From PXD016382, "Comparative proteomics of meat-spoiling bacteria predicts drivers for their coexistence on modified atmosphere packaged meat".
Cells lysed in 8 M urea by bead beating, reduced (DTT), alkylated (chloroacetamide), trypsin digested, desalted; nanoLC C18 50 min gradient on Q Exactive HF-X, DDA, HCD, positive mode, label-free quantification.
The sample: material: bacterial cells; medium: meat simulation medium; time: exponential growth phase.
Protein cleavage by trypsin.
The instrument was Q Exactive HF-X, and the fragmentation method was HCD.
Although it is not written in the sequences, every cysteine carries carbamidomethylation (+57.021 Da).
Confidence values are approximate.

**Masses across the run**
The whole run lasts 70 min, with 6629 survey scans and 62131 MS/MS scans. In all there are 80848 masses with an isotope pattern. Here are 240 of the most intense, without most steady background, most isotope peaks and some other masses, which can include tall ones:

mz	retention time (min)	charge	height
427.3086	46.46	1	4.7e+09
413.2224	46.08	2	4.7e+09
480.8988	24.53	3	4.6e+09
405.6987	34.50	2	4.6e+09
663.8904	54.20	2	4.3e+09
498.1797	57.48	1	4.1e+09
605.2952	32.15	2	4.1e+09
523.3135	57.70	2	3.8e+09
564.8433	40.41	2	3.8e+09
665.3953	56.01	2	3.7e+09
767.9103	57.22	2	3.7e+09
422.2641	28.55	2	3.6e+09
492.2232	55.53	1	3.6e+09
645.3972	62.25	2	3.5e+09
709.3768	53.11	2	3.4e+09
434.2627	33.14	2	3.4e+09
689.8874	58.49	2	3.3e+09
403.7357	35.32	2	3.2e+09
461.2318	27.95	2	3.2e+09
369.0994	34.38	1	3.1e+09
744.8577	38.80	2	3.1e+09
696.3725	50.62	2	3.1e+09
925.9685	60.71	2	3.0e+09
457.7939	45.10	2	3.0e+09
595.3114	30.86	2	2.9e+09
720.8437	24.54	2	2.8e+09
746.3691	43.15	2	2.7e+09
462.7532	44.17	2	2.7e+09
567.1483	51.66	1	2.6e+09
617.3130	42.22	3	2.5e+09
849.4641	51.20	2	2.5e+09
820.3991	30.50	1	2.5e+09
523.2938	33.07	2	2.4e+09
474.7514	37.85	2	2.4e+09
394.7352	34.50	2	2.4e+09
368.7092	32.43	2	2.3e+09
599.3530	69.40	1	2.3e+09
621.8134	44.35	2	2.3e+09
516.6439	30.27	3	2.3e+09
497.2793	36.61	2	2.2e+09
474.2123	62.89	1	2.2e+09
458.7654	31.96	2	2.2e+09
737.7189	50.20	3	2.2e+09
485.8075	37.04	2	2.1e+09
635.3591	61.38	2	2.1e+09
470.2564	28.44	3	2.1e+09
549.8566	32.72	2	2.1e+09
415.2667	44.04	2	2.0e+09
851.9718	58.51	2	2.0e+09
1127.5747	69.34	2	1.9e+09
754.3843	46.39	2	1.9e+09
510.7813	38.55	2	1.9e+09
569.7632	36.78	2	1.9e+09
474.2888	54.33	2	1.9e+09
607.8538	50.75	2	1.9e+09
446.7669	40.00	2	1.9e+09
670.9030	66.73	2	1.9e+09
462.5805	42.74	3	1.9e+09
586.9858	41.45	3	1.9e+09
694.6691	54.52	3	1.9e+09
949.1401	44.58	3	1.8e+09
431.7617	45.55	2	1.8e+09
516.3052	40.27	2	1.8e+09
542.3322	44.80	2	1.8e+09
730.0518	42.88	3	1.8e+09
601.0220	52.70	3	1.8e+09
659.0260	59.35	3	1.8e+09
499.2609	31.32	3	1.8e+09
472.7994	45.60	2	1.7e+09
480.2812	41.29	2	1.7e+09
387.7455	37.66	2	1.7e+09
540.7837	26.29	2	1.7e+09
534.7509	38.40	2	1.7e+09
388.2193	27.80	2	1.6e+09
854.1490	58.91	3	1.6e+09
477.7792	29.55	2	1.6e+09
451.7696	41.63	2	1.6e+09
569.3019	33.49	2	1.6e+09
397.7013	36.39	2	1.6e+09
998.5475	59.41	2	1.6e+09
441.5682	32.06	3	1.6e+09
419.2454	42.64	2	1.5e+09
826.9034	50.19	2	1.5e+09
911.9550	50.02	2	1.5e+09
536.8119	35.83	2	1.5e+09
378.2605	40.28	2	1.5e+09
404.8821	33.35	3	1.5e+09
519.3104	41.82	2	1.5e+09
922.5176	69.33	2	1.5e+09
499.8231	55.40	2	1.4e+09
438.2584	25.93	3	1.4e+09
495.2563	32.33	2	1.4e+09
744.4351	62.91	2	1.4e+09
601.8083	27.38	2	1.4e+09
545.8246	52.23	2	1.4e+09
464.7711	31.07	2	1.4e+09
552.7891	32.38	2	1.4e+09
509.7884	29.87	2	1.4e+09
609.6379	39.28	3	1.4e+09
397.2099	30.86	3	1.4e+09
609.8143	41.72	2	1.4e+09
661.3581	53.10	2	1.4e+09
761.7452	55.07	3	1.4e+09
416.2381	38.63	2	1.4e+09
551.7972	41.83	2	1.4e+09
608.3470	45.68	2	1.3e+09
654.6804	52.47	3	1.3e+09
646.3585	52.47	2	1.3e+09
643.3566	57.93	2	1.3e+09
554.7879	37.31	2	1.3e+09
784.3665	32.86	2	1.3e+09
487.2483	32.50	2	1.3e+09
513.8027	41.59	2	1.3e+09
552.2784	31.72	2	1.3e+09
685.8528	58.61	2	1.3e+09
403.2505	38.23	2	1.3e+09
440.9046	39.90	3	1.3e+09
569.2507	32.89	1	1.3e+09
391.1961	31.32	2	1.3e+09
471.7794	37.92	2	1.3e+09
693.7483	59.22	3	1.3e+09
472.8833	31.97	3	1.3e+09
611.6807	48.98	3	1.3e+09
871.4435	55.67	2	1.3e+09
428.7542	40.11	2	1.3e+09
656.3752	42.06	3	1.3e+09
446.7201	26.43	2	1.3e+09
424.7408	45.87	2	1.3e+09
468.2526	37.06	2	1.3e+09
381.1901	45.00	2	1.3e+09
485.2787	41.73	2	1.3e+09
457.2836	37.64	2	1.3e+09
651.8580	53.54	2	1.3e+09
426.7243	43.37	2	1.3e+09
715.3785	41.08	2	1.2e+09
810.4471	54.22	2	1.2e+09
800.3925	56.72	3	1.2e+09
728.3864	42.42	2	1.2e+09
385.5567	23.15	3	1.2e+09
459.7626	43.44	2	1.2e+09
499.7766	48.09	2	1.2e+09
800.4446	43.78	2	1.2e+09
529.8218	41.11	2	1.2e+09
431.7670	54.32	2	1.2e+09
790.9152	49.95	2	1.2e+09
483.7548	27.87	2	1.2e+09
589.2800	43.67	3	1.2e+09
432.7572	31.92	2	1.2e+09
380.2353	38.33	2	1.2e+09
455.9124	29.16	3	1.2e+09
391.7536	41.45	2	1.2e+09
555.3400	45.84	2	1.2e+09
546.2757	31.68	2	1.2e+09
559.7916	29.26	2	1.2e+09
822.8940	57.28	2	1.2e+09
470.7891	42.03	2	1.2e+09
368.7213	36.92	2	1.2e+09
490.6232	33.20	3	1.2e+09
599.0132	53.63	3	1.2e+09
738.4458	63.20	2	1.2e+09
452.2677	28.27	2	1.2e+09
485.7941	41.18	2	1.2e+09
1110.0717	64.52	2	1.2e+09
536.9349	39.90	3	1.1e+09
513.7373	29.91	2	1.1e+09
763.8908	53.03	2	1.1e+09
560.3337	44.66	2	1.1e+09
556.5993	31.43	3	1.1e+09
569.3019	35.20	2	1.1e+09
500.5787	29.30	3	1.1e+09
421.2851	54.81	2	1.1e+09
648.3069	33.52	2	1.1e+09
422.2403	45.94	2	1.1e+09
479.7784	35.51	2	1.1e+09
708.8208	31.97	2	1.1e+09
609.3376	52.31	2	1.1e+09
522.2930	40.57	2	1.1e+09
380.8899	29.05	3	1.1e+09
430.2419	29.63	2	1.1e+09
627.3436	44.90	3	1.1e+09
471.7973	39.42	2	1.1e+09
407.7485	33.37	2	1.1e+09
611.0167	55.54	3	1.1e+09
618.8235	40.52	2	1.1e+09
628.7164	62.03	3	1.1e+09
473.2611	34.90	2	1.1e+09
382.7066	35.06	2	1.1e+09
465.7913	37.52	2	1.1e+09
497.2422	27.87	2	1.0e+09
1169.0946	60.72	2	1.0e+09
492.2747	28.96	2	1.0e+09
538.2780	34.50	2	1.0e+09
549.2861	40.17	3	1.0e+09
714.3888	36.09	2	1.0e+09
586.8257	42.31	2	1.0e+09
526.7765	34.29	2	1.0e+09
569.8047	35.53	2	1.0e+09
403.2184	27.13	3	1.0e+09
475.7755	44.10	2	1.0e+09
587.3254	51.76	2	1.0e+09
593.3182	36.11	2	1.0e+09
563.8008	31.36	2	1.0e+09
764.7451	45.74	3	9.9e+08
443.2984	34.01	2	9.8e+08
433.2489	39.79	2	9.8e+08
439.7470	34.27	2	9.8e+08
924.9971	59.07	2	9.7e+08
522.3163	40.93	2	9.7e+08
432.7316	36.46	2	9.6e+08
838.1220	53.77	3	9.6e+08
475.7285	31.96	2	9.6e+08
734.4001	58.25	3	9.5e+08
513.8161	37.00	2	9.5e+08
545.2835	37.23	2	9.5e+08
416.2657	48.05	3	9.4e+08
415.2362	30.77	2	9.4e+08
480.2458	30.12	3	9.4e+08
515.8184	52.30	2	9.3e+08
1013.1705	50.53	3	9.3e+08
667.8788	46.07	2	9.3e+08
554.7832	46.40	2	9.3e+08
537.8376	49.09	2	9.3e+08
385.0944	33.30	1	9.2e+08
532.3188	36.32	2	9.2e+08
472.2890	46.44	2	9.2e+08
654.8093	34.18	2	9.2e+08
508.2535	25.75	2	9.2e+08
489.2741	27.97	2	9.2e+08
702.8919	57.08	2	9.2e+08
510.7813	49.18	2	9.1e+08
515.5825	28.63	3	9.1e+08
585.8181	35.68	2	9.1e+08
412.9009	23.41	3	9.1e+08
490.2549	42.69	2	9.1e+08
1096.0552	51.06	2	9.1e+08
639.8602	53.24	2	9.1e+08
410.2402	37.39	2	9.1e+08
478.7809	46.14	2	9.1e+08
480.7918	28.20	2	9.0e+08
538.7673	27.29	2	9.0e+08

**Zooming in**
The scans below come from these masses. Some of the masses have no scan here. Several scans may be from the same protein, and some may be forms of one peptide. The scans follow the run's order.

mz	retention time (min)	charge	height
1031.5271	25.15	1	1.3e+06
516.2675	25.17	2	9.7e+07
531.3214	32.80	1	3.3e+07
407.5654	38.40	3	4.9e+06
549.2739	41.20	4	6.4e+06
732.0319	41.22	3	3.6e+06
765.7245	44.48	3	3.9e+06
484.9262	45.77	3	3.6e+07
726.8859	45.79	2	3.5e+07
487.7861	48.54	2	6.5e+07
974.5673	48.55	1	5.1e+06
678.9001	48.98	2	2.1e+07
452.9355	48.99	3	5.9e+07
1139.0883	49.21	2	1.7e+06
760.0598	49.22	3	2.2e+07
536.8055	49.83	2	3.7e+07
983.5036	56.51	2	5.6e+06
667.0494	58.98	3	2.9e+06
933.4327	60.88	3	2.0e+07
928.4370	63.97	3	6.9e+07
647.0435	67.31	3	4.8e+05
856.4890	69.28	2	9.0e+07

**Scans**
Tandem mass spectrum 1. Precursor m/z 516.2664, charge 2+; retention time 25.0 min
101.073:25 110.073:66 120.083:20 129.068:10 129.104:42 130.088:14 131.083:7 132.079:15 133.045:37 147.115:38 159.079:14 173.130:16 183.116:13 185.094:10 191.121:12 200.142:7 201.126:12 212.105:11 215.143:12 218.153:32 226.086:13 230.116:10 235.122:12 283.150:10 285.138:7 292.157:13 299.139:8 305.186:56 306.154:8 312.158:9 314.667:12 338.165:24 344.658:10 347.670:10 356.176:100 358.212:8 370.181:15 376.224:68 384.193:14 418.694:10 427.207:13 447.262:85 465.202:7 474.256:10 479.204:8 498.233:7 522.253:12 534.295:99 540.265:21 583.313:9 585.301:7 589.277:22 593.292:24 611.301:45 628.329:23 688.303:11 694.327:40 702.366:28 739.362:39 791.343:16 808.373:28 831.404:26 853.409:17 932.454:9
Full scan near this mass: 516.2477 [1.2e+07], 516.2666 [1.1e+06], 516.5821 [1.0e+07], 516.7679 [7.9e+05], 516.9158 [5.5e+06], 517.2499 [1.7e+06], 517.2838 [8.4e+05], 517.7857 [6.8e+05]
Proposed peptide: VTEIDNQGR - 90%
From: Polyribonucleotide nucleotidyltransferase (pnp, A0AAW9JXG9)
Ions assigned: 474.256 -> y4, 589.277 -> y5 +D, 702.366 -> y6 +I, 831.404 -> y7 +E, 932.454 -> y8 +T, 201.126 -> b2 +VT, 183.116 -> b2-H2O, 312.158 -> b3-H2O, 540.265 -> b5-H2O, 173.130 -> a2, 101.073 -> imm. Q

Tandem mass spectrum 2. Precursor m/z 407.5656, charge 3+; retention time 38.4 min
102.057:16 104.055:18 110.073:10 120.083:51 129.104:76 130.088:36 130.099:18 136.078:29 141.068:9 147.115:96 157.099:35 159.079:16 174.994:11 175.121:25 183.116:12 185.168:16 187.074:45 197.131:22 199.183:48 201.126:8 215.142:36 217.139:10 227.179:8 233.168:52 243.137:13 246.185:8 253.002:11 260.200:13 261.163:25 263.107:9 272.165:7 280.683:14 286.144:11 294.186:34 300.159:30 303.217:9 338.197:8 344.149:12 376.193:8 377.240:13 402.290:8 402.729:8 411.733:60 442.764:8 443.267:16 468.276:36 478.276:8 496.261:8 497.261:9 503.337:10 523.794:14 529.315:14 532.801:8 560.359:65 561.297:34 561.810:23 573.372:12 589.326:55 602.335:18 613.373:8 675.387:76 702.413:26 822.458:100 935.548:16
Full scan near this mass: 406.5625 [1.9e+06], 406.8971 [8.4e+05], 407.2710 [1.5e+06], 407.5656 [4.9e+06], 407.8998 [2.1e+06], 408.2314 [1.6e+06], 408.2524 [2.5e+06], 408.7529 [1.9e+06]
Proposed peptide: VGEIFDGTVKR - 99%
From: Polyribonucleotide nucleotidyltransferase (pnp, A0AAW9JXG9)
Ions assigned: 175.121 -> y1 +R, 303.217 -> y2 +K, 402.290 -> y3 +V, 503.337 -> y4 +T, 560.359 -> y5 +G, 280.683 -> y5 2+, 675.387 -> y6 +D, 338.197 -> y6 2+, 822.458 -> y7 +F, 411.733 -> y7 2+, 935.548 -> y8 +I, 468.276 -> y8 2+, 532.801 -> y9 2+ +E, 157.099 -> b2 +VG, 286.144 -> b3 +E, 402.729 -> y7-H2O 2+, 523.794 -> y9-H2O 2+, 129.104 -> a2, 141.068 -> GT-H2O internal, 159.079 -> GT internal, 183.116 -> TV-H2O internal, 187.074 -> GE internal, 201.126 -> TV internal, 215.142 -> EI-CO internal, 233.168 -> IF-CO internal, 243.137 -> EI internal, 261.163 -> IF internal, 263.107 -> FD internal, 300.159 -> GEI internal, 376.193 -> IFD internal, 102.057 -> imm. E, 120.083 -> imm. F

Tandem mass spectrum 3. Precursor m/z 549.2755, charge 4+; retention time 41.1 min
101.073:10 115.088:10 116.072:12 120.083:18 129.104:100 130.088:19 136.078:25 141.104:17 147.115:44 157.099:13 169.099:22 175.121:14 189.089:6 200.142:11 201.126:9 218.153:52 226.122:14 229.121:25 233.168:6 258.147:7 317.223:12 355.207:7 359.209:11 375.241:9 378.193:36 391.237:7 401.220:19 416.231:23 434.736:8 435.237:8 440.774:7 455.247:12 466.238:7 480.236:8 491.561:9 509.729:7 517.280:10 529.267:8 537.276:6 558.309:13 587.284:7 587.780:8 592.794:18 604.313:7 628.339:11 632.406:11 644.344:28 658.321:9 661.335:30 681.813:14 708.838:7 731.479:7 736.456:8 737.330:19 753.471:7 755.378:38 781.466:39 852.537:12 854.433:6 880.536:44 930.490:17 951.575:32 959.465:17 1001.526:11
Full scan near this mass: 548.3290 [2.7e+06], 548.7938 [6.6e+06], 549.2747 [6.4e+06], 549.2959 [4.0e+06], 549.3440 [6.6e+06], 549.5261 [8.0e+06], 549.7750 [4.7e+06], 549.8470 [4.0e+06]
Proposed peptide: FIHHYNFPQYSVGSTGPSR - 90%
From: Polyribonucleotide nucleotidyltransferase (pnp, A0AAW9JXG9)
Ions assigned: 175.121 -> y1 +R, 359.209 -> y3 +PS, 416.231 -> y4 +G, 517.280 -> y5 +T, 604.313 -> y6 +S, 661.335 -> y7 +G, 959.465 -> b7, 480.236 -> b7 2+, 592.794 -> b9 2+ +PQ, 587.284 -> y6-NH3, 708.838 -> b11-H2O 2+, 233.168 -> a2, 101.073 -> imm. Q, 120.083 -> imm. F, 136.078 -> imm. Y

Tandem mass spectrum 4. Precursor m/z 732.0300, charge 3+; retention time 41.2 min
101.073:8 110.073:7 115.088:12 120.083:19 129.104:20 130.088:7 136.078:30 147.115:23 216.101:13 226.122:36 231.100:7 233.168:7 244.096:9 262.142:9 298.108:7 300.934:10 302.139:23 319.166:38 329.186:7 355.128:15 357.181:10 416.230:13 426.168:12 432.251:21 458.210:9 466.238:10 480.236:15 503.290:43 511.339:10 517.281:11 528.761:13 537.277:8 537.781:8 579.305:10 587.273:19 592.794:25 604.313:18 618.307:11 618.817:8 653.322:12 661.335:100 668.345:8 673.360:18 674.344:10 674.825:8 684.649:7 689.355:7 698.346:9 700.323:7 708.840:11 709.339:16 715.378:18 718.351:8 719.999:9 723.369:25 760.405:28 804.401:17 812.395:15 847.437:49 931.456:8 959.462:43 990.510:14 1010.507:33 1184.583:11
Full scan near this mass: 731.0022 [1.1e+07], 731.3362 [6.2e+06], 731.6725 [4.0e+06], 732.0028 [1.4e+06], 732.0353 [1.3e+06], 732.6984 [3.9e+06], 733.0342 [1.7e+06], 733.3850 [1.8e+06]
The same neutral mass as scan 3, in a different charge state and at about the same time. Shared peaks include that scan's b7, b7 2+, b9 2+, y4, y5, y6 and y7.
Proposed peptide: FIHHYNFPQYSVGSTGPSR - 99%
From: Polyribonucleotide nucleotidyltransferase (pnp, A0AAW9JXG9)
Ions assigned: 416.230 -> y4, 517.281 -> y5 +T, 604.313 -> y6 +S, 661.335 -> y7 +G, 760.405 -> y8 +V, 847.437 -> y9 +S, 1010.507 -> y10 +Y, 618.307 -> y12 2+ +PQ, 698.346 -> b5, 812.395 -> b6 +N, 959.462 -> b7 +F, 480.236 -> b7 2+, 528.761 -> b8 2+ +P, 1184.583 -> b9 +Q, 592.794 -> b9 2+, 708.840 -> b11-H2O 2+, 709.339 -> b11-NH3 2+, 233.168 -> a2, 226.122 -> PQ internal, 101.073 -> imm. Q, 110.073 -> imm. H, 120.083 -> imm. F, 136.078 -> imm. Y

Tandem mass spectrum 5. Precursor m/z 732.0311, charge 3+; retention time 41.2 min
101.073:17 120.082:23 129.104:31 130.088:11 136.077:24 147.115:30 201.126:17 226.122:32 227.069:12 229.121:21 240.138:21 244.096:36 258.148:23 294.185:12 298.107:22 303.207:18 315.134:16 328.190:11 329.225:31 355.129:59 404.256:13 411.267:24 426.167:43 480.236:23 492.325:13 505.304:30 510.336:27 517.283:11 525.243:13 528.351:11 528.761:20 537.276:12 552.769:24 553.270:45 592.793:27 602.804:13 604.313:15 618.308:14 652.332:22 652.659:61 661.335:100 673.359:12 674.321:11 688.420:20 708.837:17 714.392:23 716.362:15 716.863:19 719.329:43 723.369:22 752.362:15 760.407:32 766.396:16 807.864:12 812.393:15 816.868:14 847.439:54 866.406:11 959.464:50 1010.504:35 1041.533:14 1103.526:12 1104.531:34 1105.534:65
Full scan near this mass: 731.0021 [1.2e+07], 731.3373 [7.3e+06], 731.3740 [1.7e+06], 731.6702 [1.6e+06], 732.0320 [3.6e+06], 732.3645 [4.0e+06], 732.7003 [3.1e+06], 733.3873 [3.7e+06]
The same neutral mass as scan 3, at another charge and at about the same time. Shared peaks include that scan's b7, b7 2+, b9 2+, y5, y6 and y7.
Proposed peptide: FIHHYNFPQYSVGSTGPSR - 99%
From: Polyribonucleotide nucleotidyltransferase (pnp, A0AAW9JXG9)
Ions assigned: 517.283 -> y5, 604.313 -> y6 +S, 661.335 -> y7 +G, 760.407 -> y8 +V, 847.439 -> y9 +S, 1010.504 -> y10 +Y, 618.308 -> y12 2+ +PQ, 812.393 -> b6, 959.464 -> b7 +F, 480.236 -> b7 2+, 528.761 -> b8 2+ +P, 592.793 -> b9 2+ +Q, 674.321 -> b10 2+ +Y, 708.837 -> b11-H2O 2+, 101.073 -> imm. Q, 120.082 -> imm. F, 136.077 -> imm. Y

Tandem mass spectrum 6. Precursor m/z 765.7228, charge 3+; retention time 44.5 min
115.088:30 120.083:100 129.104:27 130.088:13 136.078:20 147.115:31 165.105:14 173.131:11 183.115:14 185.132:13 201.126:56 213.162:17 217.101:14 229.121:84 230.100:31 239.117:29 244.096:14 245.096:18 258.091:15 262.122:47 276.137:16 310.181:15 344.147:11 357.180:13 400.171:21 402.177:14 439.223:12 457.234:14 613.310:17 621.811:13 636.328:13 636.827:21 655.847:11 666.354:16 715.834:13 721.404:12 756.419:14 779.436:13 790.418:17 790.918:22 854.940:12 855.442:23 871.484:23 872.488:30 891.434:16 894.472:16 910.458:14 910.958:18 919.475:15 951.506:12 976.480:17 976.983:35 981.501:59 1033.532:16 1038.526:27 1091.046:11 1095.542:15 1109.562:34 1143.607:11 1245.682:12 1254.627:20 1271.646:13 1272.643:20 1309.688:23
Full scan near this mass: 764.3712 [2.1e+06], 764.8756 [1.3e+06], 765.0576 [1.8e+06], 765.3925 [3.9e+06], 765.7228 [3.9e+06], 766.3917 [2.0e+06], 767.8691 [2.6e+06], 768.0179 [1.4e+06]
Proposed peptide: IDIDQEGNVSIASTEADM[Oxidation]IKK via the M+2 peak - 90% / IDIDQ[Deamidated]EGNVSIASTEADM[Oxidation]IKK via the M+1 peak - 5%
From: Polyribonucleotide nucleotidyltransferase (pnp, A0AAW9JXG9)
Ions assigned for the leading candidate: 147.115 -> y1 +K, 721.404 -> y6, 1038.526 -> y9 +STE, 1109.562 -> y10 +A, 1309.688 -> y12 +SI, 790.418 -> y15 2+ +GNV, 854.940 -> y16 2+ +E, 976.480 -> y18 2+ +DQ, 229.121 -> b2 +ID, 457.234 -> b4 +ID, 129.104 -> y1-H2O, 130.088 -> y1-NH3, 1245.682 -> y12-CH4SO, 910.458 -> y17-NH3 2+, 439.223 -> b4-H2O, 201.126 -> a2, 357.180 -> IDQ internal, 790.918 -> y15 2+ iso1, 855.442 -> y16 2+ iso1, 910.958 -> y17-NH3 2+ iso1, 976.983 -> y18 2+ iso1

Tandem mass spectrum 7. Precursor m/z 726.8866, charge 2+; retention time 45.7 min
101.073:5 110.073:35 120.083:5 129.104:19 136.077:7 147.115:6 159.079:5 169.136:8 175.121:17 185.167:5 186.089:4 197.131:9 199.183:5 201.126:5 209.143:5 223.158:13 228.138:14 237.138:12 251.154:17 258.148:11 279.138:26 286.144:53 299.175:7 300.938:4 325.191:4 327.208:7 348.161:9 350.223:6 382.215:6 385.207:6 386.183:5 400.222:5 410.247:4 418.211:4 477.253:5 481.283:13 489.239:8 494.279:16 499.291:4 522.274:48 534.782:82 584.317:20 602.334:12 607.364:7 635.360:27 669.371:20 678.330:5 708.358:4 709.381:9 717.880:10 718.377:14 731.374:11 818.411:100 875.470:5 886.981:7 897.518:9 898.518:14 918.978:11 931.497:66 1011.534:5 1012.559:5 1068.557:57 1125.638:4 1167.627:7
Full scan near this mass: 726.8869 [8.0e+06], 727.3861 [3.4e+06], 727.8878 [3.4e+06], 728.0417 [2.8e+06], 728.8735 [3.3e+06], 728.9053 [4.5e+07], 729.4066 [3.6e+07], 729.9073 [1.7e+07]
Proposed peptide: DGLVHISELANER - 99%
From: Polyribonucleotide nucleotidyltransferase (pnp, A0AAW9JXG9)
Ions assigned: 175.121 -> y1 +R, 418.211 -> y3 +NE, 602.334 -> y5 +LA, 731.374 -> y6 +E, 818.411 -> y7 +S, 931.497 -> y8 +I, 1068.557 -> y9 +H, 534.782 -> y9 2+, 1167.627 -> y10 +V, 584.317 -> y10 2+, 669.371 -> y12 2+ +GL, 286.144 -> b3 +DGL, 522.274 -> b5 +VH, 635.360 -> b6 +I, 258.148 -> a3, 494.279 -> a5, 607.364 -> a6, 717.880 -> precursor-H2O 2+, 718.377 -> precursor-NH3 2+, 186.089 -> AN internal, 201.126 -> IS internal, 209.143 -> VH-CO internal, 223.158 -> HI-CO internal, 237.138 -> VH internal, 251.154 -> HI internal, 299.175 -> LAN internal, 350.223 -> LVH internal, 110.073 -> imm. H

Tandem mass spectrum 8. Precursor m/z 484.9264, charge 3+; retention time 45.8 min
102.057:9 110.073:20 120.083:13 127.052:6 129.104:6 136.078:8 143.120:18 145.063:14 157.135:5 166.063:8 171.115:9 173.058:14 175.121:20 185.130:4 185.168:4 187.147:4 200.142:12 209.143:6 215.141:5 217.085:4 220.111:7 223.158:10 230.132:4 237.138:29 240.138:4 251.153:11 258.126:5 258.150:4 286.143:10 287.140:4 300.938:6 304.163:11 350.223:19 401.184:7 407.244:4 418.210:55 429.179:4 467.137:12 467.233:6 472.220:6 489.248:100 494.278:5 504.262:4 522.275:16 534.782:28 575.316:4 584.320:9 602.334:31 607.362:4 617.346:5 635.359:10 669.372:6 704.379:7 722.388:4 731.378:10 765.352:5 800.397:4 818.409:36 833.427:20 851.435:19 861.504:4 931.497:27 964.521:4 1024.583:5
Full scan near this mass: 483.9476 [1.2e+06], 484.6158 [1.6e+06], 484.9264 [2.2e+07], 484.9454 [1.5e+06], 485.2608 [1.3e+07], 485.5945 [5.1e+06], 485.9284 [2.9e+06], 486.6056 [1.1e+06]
The same neutral mass as scan 7, at another charge and at about the same time. The peaks in common include scan 7's y3, y5, y6, y7, y8, y9 2+, y10 2+ and y12 2+.
Proposed peptide: DGLVHISELANER - 99%
From: Polyribonucleotide nucleotidyltransferase (pnp, A0AAW9JXG9)
Ions assigned: 175.121 -> y1 +R, 304.163 -> y2 +E, 418.210 -> y3 +N, 489.248 -> y4 +A, 602.334 -> y5 +L, 731.378 -> y6 +E, 818.409 -> y7 +S, 931.497 -> y8 +I, 534.782 -> y9 2+ +H, 584.320 -> y10 2+ +V, 669.372 -> y12 2+ +GL, 173.058 -> b2 +DG, 286.143 -> b3 +L, 522.275 -> b5 +VH, 635.359 -> b6 +I, 722.388 -> b7 +S, 851.435 -> b8 +E, 964.521 -> b9 +L, 287.140 -> y2-NH3, 401.184 -> y3-NH3, 472.220 -> y4-NH3, 800.397 -> y7-H2O, 504.262 -> b5-H2O, 617.346 -> b6-H2O, 704.379 -> b7-H2O, 833.427 -> b8-H2O, 145.063 -> a2, 258.150 -> a3, 494.278 -> a5, 607.362 -> a6, 143.120 -> GL-CO internal, 157.135 -> LA-CO internal, 171.115 -> GL internal, 185.130 -> LA internal, 209.143 -> VH-CO internal, 217.085 -> SE internal, 223.158 -> HI-CO internal, 237.138 -> VH internal, 251.153 -> HI internal, 350.223 -> LVH internal, 407.244 -> GLVH internal, 467.233 -> HISE internal, 102.057 -> imm. E, 110.073 -> imm. H

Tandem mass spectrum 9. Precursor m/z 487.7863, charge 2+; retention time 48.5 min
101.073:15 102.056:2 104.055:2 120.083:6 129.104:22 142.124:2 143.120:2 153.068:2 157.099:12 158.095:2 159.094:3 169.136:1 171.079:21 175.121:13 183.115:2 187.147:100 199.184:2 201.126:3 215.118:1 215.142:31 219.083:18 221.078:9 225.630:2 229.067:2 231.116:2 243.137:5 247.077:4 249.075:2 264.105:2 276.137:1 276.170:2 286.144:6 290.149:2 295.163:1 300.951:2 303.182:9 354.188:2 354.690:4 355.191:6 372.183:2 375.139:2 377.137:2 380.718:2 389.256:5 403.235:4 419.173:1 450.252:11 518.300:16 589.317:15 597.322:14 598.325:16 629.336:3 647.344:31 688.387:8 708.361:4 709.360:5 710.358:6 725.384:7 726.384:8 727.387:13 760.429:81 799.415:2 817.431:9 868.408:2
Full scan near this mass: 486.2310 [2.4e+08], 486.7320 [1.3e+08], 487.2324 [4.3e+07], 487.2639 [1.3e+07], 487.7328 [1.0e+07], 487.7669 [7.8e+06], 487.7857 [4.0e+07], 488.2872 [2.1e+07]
Proposed peptide: TIIEELTR - 99%
From: Polyribonucleotide nucleotidyltransferase (pnp, A0AAW9JXG9)
Ions assigned: 175.121 -> y1 +R, 276.170 -> y2 +T, 389.256 -> y3 +L, 518.300 -> y4 +E, 647.344 -> y5 +E, 760.429 -> y6 +I, 380.718 -> y6 2+, 215.142 -> b2 +TI, 158.095 -> y1-NH3, 629.336 -> y5-H2O, 187.147 -> a2, 243.137 -> IE internal, 372.183 -> IEE internal, 102.056 -> imm. E
Probable second peptide in the scan: DMQFFGAR [z=2] - 247.077 -> b2, 303.182 -> y3, 375.139 -> b3, 450.252 -> y4, 597.322 -> y5, 725.384 -> y6

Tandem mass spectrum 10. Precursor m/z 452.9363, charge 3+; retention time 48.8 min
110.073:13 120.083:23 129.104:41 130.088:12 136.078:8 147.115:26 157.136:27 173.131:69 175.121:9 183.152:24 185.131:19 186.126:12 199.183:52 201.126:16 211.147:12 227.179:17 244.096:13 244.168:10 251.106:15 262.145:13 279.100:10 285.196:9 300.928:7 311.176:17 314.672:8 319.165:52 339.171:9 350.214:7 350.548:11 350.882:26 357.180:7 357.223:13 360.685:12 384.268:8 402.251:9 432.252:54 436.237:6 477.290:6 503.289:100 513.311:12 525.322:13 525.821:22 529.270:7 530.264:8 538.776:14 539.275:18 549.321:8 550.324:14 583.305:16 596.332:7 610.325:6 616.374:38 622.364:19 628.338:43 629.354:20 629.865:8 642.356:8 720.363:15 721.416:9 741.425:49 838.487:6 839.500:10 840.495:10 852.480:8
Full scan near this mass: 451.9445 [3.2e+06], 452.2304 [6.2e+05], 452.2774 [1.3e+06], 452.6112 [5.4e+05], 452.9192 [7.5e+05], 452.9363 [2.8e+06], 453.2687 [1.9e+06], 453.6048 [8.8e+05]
Proposed peptide: VGKVEDILALGDK - 99%
From: Polyribonucleotide nucleotidyltransferase (pnp, A0AAW9JXG9)
Ions assigned: 147.115 -> y1 +K, 262.145 -> y2 +D, 319.165 -> y3 +G, 432.252 -> y4 +L, 503.289 -> y5 +A, 616.374 -> y6 +L, 285.196 -> b3 +VGK, 384.268 -> b4 +V, 513.311 -> b5 +E, 628.338 -> b6 +D, 314.672 -> b6 2+, 741.425 -> b7 +I, 130.088 -> y1-NH3, 610.325 -> b6-H2O, 129.104 -> a2, 157.136 -> LA-CO internal, 185.131 -> LA internal, 186.126 -> GK internal, 199.183 -> IL-CO internal, 227.179 -> IL internal, 357.180 -> ALGD internal

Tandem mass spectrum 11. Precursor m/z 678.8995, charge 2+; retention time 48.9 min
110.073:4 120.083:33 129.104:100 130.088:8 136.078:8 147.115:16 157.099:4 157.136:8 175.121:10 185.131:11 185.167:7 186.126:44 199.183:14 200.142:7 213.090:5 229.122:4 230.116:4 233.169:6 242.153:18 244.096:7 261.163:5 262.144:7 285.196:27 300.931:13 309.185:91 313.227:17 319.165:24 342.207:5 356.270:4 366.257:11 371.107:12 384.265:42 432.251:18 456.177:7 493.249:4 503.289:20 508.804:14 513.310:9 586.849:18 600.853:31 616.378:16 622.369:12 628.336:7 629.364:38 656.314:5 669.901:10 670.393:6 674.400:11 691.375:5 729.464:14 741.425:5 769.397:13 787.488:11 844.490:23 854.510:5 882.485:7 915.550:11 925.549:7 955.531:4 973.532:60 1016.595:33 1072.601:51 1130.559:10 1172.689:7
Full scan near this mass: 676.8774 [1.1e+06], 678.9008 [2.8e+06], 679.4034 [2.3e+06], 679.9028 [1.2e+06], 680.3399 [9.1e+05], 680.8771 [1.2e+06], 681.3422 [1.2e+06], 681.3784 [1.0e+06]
Same neutral mass as scan 10, in a different charge state and at about the same time. The peaks in common include scan 10's b6, b7, y1, y2, y3, y4, y5 and y6.
Proposed peptide: VGKVEDILALGDK - 99%
From: Polyribonucleotide nucleotidyltransferase (pnp, A0AAW9JXG9)
Ions assigned: 147.115 -> y1 +K, 262.144 -> y2 +D, 319.165 -> y3 +G, 432.251 -> y4 +L, 503.289 -> y5 +A, 616.378 -> y6 +L, 729.464 -> y7 +I, 844.490 -> y8 +D, 973.532 -> y9 +E, 1072.601 -> y10 +V, 600.853 -> y11 2+ +K, 629.364 -> y12 2+ +G, 157.099 -> b2 +VG, 285.196 -> b3 +K, 384.265 -> b4 +V, 513.310 -> b5 +E, 628.336 -> b6 +D, 741.425 -> b7 +I, 854.510 -> b8 +L, 925.549 -> b9 +A, 130.088 -> y1-NH3, 955.531 -> y9-H2O, 366.257 -> b4-H2O, 129.104 -> a2, 356.270 -> a4, 670.393 -> precursor-NH3 2+, 157.136 -> LA-CO internal, 185.131 -> LA internal, 186.126 -> GK internal, 229.122 -> VE internal, 242.153 -> ALG internal, 342.207 -> DIL internal

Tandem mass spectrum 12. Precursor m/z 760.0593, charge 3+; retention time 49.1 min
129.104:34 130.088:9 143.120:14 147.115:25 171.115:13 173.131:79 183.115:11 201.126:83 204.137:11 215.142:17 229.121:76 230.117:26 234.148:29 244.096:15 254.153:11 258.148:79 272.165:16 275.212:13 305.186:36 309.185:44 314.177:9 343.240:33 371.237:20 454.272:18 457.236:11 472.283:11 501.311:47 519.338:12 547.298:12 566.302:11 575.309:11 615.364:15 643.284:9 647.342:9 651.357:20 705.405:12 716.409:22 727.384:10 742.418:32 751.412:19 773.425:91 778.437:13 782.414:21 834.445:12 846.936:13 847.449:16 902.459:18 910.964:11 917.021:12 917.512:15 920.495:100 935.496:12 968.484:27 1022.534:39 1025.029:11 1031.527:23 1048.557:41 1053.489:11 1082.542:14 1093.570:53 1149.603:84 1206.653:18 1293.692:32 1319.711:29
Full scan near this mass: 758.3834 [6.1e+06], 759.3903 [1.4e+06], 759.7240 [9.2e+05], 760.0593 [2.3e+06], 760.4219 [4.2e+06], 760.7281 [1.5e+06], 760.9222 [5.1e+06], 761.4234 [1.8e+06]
Proposed peptide: IDIDQEGNVSIASTEADMIKK via the M+1 peak - 99%
From: Polyribonucleotide nucleotidyltransferase (pnp, A0AAW9JXG9)
Ions assigned: 147.115 -> y1 +K, 275.212 -> y2 +K, 519.338 -> y4 +MI, 705.405 -> y6 +AD, 834.445 -> y7 +E, 935.496 -> y8 +T, 1022.534 -> y9 +S, 1093.570 -> y10 +A, 1206.653 -> y11 +I, 1293.692 -> y12 +S, 647.342 -> y12 2+, 782.414 -> y15 2+ +GNV, 846.936 -> y16 2+ +E, 910.964 -> y17 2+ +Q, 968.484 -> y18 2+ +D, 1025.029 -> y19 2+ +I, 1082.542 -> y20 2+ +D, 229.121 -> b2 +ID, 457.236 -> b4 +ID, 129.104 -> y1-H2O, 130.088 -> y1-NH3, 902.459 -> y17-NH3 2+, 1053.489 -> b10-H2O, 201.126 -> a2, 254.153 -> SIA-H2O internal, 272.165 -> SIA internal, 371.237 -> VSIA internal

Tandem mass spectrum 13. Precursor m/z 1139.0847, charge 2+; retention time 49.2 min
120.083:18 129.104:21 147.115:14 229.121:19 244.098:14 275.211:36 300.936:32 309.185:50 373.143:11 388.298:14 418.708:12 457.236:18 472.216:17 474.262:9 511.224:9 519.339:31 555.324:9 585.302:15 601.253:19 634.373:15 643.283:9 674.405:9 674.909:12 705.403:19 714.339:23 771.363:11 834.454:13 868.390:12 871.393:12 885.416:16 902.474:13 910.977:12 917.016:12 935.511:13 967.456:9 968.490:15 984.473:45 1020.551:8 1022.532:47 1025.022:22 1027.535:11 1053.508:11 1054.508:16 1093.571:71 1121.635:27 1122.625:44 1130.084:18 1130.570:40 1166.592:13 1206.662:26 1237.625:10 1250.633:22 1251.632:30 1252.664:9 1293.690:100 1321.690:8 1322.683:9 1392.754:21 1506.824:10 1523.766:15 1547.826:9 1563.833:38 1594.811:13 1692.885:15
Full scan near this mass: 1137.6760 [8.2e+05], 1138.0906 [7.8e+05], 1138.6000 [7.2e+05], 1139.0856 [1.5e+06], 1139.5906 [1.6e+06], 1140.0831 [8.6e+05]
Proposed peptide: IDIDQEGNVSIASTEADMIKK - 99%
From: Polyribonucleotide nucleotidyltransferase (pnp, A0AAW9JXG9)
Ions assigned: 147.115 -> y1 +K, 275.211 -> y2 +K, 388.298 -> y3 +I, 519.339 -> y4 +M, 634.373 -> y5 +D, 705.403 -> y6 +A, 834.454 -> y7 +E, 935.511 -> y8 +T, 1022.532 -> y9 +S, 1093.571 -> y10 +A, 1206.662 -> y11 +I, 1293.690 -> y12 +S, 1392.754 -> y13 +V, 1506.824 -> y14 +N, 1563.833 -> y15 +G, 1692.885 -> y16 +E, 910.977 -> y17 2+ +Q, 968.490 -> y18 2+ +D, 1025.022 -> y19 2+ +I, 229.121 -> b2 +ID, 457.236 -> b4 +ID, 585.302 -> b5 +Q, 714.339 -> b6 +E, 771.363 -> b7 +G, 885.416 -> b8 +N, 984.473 -> b9 +V, 129.104 -> y1-H2O, 868.390 -> b8-NH3, 967.456 -> b9-NH3, 1053.508 -> b10-H2O, 1166.592 -> b11-H2O, 1237.625 -> b12-H2O, 1130.084 -> precursor-H2O 2+, 1130.570 -> precursor-NH3 2+, 244.098 -> DQ internal, 373.143 -> DQE internal

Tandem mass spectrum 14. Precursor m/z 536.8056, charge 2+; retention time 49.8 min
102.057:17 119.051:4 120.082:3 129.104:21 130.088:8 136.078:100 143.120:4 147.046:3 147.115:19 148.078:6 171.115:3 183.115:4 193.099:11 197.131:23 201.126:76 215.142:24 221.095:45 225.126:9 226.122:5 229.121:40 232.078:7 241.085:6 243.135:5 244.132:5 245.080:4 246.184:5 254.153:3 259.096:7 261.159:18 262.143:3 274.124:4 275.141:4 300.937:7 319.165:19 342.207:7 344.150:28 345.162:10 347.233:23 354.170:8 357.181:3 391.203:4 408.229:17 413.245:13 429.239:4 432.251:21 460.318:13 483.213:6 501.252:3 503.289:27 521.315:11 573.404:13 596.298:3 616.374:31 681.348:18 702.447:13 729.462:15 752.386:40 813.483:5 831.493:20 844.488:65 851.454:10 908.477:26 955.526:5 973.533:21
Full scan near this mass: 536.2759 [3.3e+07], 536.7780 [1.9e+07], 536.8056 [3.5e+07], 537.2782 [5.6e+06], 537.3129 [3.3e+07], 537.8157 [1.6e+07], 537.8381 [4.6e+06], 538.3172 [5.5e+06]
Against scan 11, this peptide measures about 284.19 Da lighter. Recurring here: that scan's y2, y3, y4, y5, y6, y7, y8 and y9. Moved by the same mass: that scan's b5 to 229.121 (b2 here), b6 to 344.150 (b3 here).
Proposed peptide: VEDILALGDK - 99%
From: Polyribonucleotide nucleotidyltransferase (pnp, A0AAW9JXG9)
Ions assigned: 147.115 -> y1 +K, 262.143 -> y2 +D, 319.165 -> y3 +G, 432.251 -> y4 +L, 503.289 -> y5 +A, 616.374 -> y6 +L, 729.462 -> y7 +I, 844.488 -> y8 +D, 973.533 -> y9 +E, 229.121 -> b2 +VE, 344.150 -> b3 +D, 129.104 -> y1-H2O, 130.088 -> y1-NH3, 244.132 -> y2-H2O, 955.526 -> y9-H2O, 908.477 -> b9-H2O, 201.126 -> a2, 143.120 -> LG-CO internal, 171.115 -> LG internal, 245.080 -> ED internal, 342.207 -> DIL internal, 357.181 -> ALGD internal, 413.245 -> DILA internal, 102.057 -> imm. E
Probable second peptide in the scan: YGVACLFNK [z=2] - 221.095 -> b2, 261.159 -> y2, 391.203 -> b4, 408.229 -> y3, 521.315 -> y4, 681.348 -> y5, 752.386 -> y6, 851.454 -> y7

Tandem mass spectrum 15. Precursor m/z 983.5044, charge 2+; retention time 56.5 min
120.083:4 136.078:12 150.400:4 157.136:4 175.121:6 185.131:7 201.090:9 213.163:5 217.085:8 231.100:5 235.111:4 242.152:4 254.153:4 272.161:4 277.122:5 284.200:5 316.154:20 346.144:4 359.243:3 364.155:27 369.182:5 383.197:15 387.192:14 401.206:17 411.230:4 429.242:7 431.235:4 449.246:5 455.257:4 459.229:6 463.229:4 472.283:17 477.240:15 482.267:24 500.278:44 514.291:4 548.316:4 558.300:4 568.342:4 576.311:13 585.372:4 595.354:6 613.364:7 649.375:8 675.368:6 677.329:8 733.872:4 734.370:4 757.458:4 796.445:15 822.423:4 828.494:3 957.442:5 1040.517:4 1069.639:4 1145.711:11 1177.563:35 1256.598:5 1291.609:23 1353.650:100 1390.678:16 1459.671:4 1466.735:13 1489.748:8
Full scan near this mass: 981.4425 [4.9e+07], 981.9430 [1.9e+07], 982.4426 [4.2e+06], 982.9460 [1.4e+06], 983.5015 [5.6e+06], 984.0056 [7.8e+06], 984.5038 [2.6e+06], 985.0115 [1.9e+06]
Proposed peptide: ALSEVIPSEEDFPYTIR - 99%
From: Polyribonucleotide nucleotidyltransferase (pnp, A0AAW9JXG9)
Ions assigned: 175.121 -> y1 +R, 649.375 -> y5, 796.445 -> y6 +F, 1040.517 -> y8 +ED, 1256.598 -> y10 +SE, 1353.650 -> y11 +P, 677.329 -> y11 2+, 1466.735 -> y12 +I, 733.872 -> y12 2+, 185.131 -> b2 +AL, 272.161 -> b3 +S, 401.206 -> b4 +E, 500.278 -> b5 +V, 613.364 -> b6 +I, 254.153 -> b3-H2O, 383.197 -> b4-H2O, 482.267 -> b5-H2O, 595.354 -> b6-H2O, 157.136 -> a2, 472.283 -> a5, 585.372 -> a6, 213.163 -> VI internal, 217.085 -> SE internal, 316.154 -> SEV internal, 429.242 -> LSEV internal, 120.083 -> imm. F, 136.078 -> imm. Y, 734.370 -> y12 2+ iso1

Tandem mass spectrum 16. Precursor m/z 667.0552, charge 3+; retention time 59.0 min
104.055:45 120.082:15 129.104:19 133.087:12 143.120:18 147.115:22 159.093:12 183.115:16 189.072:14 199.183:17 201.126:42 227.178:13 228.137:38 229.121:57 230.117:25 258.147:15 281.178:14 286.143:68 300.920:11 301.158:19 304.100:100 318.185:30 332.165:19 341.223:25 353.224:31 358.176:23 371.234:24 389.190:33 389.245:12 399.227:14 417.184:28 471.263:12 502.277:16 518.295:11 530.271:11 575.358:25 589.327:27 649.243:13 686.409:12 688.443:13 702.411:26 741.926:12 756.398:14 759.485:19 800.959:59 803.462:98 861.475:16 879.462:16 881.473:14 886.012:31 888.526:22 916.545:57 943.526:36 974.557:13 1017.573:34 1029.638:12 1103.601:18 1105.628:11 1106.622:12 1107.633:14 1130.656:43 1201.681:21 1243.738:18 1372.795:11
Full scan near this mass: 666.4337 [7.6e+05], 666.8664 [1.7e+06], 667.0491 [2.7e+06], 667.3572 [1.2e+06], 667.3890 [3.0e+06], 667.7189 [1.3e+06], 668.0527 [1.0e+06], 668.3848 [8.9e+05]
Proposed peptide: IDGITQQILEEALTQAKK - 90%
From: Polyribonucleotide nucleotidyltransferase (pnp, A0AAW9JXG9)
Ions assigned: 147.115 -> y1 +K, 575.358 -> y5, 688.443 -> y6 +L, 759.485 -> y7 +A, 888.526 -> y8 +E, 1017.573 -> y9 +E, 1130.656 -> y10 +L, 1243.738 -> y11 +I, 686.409 -> y12 2+ +Q, 800.959 -> y14 2+ +TQ, 886.012 -> y16 2+ +GI, 943.526 -> y17 2+ +D, 229.121 -> b2 +ID, 286.143 -> b3 +G, 399.227 -> b4 +I, 756.398 -> b7 +TQQ, 129.104 -> y1-H2O, 741.926 -> y13-NH3 2+, 201.126 -> a2, 258.147 -> a3, 371.234 -> a4, 358.176 -> TQQ internal, 471.263 -> ITQQ internal
Probable second peptide in the scan: MGDLLTLAELEK [z=2] - 189.072 -> b2, 304.100 -> b3, 389.245 -> y3, 417.184 -> b4, 530.271 -> b5, 589.327 -> y5, 702.411 -> y6, 803.462 -> y7, 916.545 -> y8, 1029.638 -> y9, 1201.681 -> y11

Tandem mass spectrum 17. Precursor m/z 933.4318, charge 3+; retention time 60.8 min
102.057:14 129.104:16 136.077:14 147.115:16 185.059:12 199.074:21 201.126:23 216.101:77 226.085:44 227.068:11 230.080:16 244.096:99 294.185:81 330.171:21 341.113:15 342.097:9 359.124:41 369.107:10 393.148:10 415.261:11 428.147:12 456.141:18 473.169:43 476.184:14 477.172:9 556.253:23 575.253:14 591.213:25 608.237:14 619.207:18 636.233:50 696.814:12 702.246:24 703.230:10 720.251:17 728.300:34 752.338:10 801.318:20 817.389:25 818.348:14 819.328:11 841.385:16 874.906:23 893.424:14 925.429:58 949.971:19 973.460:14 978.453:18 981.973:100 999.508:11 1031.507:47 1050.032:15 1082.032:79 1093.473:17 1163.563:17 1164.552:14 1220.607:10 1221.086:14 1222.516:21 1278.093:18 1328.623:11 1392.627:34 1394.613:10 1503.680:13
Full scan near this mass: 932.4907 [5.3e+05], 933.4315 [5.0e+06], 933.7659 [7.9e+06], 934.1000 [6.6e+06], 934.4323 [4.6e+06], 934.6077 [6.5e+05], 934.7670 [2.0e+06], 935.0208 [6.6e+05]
Proposed peptide: NEDNYTVLTDIQGLEDHLGDM[Oxidation]DFK - 99%
From: Polyribonucleotide nucleotidyltransferase (pnp, A0AAW9JXG9)
Ions assigned: 147.115 -> y1 +K, 294.185 -> y2 +F, 556.253 -> y4 +M[Oxidation]D, 728.300 -> y6 +GD, 841.385 -> y7 +L, 978.453 -> y8 +H, 1093.473 -> y9 +D, 1222.516 -> y10 +E, 1392.627 -> y12 +GL, 696.814 -> y12 2+, 817.389 -> y14 2+ +IQ, 874.906 -> y15 2+ +D, 925.429 -> y16 2+ +T, 981.973 -> y17 2+ +L, 1031.507 -> y18 2+ +V, 1082.032 -> y19 2+ +T, 1163.563 -> y20 2+ +Y, 1278.093 -> y22 2+ +DN, 244.096 -> b2 +NE, 359.124 -> b3 +D, 473.169 -> b4 +N, 636.233 -> b5 +Y, 129.104 -> y1-H2O, 1328.623 -> y12-CH4SO, 752.338 -> y13-NH3 2+, 893.424 -> y16-CH4SO 2+, 949.971 -> y17-CH4SO 2+, 973.460 -> y17-NH3 2+, 999.508 -> y18-CH4SO 2+, 1050.032 -> y19-CH4SO 2+, 226.085 -> b2-H2O, 227.068 -> b2-NH3, 341.113 -> b3-H2O, 342.097 -> b3-NH3, 456.141 -> b4-NH3, 619.207 -> b5-NH3, 720.251 -> b6-NH3, 818.348 -> b7-H2O, 819.328 -> b7-NH3, 216.101 -> a2, 608.237 -> a5, 201.126 -> TV internal, 230.080 -> DN internal, 330.171 -> LTD internal, 393.148 -> DNY internal, 415.261 -> TVLT internal, 102.057 -> imm. E, 136.077 -> imm. Y

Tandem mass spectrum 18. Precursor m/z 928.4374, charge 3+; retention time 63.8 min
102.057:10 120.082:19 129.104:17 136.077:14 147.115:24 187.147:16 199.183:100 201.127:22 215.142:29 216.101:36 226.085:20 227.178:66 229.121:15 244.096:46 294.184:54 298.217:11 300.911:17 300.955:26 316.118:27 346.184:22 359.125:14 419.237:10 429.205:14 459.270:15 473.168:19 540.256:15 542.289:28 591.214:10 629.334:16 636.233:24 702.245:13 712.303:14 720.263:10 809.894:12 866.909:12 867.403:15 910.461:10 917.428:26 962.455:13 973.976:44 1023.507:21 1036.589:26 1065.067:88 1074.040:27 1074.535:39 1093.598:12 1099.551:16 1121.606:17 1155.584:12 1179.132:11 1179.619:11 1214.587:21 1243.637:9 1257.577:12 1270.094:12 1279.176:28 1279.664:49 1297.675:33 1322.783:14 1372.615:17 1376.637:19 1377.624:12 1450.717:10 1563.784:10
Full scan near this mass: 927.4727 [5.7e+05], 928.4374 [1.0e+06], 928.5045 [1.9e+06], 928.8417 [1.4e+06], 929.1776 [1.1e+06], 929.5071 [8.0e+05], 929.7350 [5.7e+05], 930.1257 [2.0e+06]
Proposed peptide: NEDNYTVLTDIQGLEDHLGDMDFK via the M+1 peak - 99%
From: Polyribonucleotide nucleotidyltransferase (pnp, A0AAW9JXG9)
Ions assigned: 147.115 -> y1 +K, 294.184 -> y2 +F, 540.256 -> y4 +MD, 712.303 -> y6 +GD, 962.455 -> y8 +HL, 1376.637 -> y12, 866.909 -> y15 2+ +DIQ, 917.428 -> y16 2+ +T, 973.976 -> y17 2+ +L, 1023.507 -> y18 2+ +V, 1074.040 -> y19 2+ +T, 1270.094 -> y22 2+ +DNY, 244.096 -> b2 +NE, 359.125 -> b3 +D, 473.168 -> b4 +N, 636.233 -> b5 +Y, 129.104 -> y1-H2O, 226.085 -> b2-H2O, 720.263 -> b6-NH3, 216.101 -> a2, 102.057 -> imm. E, 120.082 -> imm. F, 136.077 -> imm. Y, 867.403 -> y15 2+ iso1, 1074.535 -> y19 2+ iso1

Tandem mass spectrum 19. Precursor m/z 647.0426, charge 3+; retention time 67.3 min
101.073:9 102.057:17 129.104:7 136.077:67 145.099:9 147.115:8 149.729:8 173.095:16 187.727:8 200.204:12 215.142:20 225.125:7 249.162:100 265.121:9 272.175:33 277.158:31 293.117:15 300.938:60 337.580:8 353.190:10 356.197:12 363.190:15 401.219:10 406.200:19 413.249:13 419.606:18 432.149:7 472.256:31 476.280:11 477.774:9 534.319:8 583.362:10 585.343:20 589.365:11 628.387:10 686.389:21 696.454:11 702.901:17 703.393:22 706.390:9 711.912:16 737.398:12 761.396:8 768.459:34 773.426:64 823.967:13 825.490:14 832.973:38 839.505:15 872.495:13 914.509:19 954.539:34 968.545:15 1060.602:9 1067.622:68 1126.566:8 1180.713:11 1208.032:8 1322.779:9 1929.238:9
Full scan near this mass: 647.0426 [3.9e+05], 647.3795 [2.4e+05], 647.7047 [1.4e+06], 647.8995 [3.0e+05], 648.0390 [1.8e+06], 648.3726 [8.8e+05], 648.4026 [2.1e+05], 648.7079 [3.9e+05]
Proposed peptide: ARLEILEELVSTIAEPR - 99%
From: Polyribonucleotide nucleotidyltransferase (pnp, A0AAW9JXG9)
Ions assigned: 272.175 -> y2 +PR, 401.219 -> y3 +E, 472.256 -> y4 +A, 585.343 -> y5 +I, 686.389 -> y6 +T, 773.426 -> y7 +S, 872.495 -> y8 +V, 583.362 -> b5, 696.454 -> b6 +L, 825.490 -> b7 +E, 413.249 -> b7 2+, 954.539 -> b8 +E, 477.774 -> b8 2+, 1067.622 -> b9 +L, 534.319 -> b9 2+, 968.545 -> y9-NH3, 102.057 -> imm. E
Probable second peptide in the scan: IYEIQNIVEHILLSEK [z=3] - 147.115 -> y1, 277.158 -> b2, 363.190 -> y3, 406.200 -> b3, 476.280 -> y4, 589.365 -> y5, 761.396 -> b6, 839.505 -> y7, 1180.713 -> y10

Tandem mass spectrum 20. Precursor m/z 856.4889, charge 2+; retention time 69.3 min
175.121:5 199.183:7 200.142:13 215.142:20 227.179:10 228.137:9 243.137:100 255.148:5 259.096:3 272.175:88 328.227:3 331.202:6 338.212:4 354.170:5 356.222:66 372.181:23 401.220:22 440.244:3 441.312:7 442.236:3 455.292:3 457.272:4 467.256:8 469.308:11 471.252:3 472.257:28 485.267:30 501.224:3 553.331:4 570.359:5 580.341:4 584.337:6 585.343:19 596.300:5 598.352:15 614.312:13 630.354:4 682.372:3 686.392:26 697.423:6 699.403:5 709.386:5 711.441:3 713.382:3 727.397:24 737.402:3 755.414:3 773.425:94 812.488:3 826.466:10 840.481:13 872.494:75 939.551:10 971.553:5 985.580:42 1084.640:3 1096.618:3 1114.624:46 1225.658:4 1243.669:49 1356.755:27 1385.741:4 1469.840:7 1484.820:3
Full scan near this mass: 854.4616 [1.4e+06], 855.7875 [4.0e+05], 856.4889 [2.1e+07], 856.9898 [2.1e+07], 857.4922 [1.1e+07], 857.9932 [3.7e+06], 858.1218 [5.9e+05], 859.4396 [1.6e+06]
Compared with scan 19, this peptide measures about 227.14 Da lighter. Shared peaks include scan 19's y2, y3, y4, y5, y6, y7 and y8. Moved by the same mass: scan 19's b5 to 356.222 (b3 here), b6 to 469.308 (b4 here), b7 to 598.352 (b5 here), b8 to 727.397 (b6 here), b9 to 840.481 (b7 here).
Proposed peptide: LEILEELVSTIAEPR - 99%
From: Polyribonucleotide nucleotidyltransferase (pnp, A0AAW9JXG9)
Ions assigned: 175.121 -> y1 +R, 272.175 -> y2 +P, 401.220 -> y3 +E, 472.257 -> y4 +A, 585.343 -> y5 +I, 686.392 -> y6 +T, 773.425 -> y7 +S, 872.494 -> y8 +V, 985.580 -> y9 +L, 1114.624 -> y10 +E, 1243.669 -> y11 +E, 1356.755 -> y12 +L, 1469.840 -> y13 +I, 243.137 -> b2 +LE, 356.222 -> b3 +I, 469.308 -> b4 +L, 598.352 -> b5 +E, 727.397 -> b6 +E, 840.481 -> b7 +L, 939.551 -> b8 +V, 255.148 -> y2-NH3, 755.414 -> y7-H2O, 1096.618 -> y10-H2O, 1225.658 -> y11-H2O, 338.212 -> b3-H2O, 580.341 -> b5-H2O, 709.386 -> b6-H2O, 215.142 -> a2, 328.227 -> a3, 441.312 -> a4, 570.359 -> a5, 699.403 -> a6, 812.488 -> a7, 199.183 -> IL-CO internal, 227.179 -> IL internal, 259.096 -> EE internal, 354.170 -> LEE-H2O internal, 372.181 -> LEE internal, 471.252 -> EELV internal, 485.267 -> EILE internal

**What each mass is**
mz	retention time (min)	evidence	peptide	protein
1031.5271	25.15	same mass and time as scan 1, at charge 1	VTEIDNQGR	pnp
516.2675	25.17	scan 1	VTEIDNQGR	pnp
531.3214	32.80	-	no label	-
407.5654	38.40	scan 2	VGEIFDGTVKR	pnp
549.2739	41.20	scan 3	FIHHYNFPQYSVGSTGPSR	pnp
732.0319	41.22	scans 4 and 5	FIHHYNFPQYSVGSTGPSR	pnp
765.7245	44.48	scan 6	IDIDQEGNVSIASTEADM[Oxidation]IKK via the M+2 peak	pnp
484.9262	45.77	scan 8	DGLVHISELANER	pnp
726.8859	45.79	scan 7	DGLVHISELANER	pnp
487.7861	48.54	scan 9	TIIEELTR	pnp
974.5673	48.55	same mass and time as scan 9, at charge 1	TIIEELTR	pnp
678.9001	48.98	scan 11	VGKVEDILALGDK	pnp
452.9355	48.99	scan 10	VGKVEDILALGDK	pnp
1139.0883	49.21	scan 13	IDIDQEGNVSIASTEADMIKK	pnp
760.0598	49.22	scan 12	IDIDQEGNVSIASTEADMIKK via the M+1 peak	pnp
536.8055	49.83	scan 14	VEDILALGDK	pnp
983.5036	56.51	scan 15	ALSEVIPSEEDFPYTIR	pnp
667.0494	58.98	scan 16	IDGITQQILEEALTQAKK	pnp
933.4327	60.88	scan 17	NEDNYTVLTDIQGLEDHLGDM[Oxidation]DFK	pnp
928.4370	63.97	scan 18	NEDNYTVLTDIQGLEDHLGDMDFK via the M+1 peak	pnp
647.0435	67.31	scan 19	ARLEILEELVSTIAEPR	pnp
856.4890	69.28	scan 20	LEILEELVSTIAEPR	pnp

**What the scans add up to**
- Scans 1, 2, 3, 4, 5, 6, 7, 8, 9, 10, 11, 12, 13, 14, 15, 16, 17, 18, 19 and 20: 13 peptides of Polyribonucleotide nucleotidyltransferase (pnp, A0AAW9JXG9). These scans cover residues 380-398, 414-430, 475-498, 515-549, 591-611, 614-621, 625-635, 650-675 and 680-688 of its 704 residues.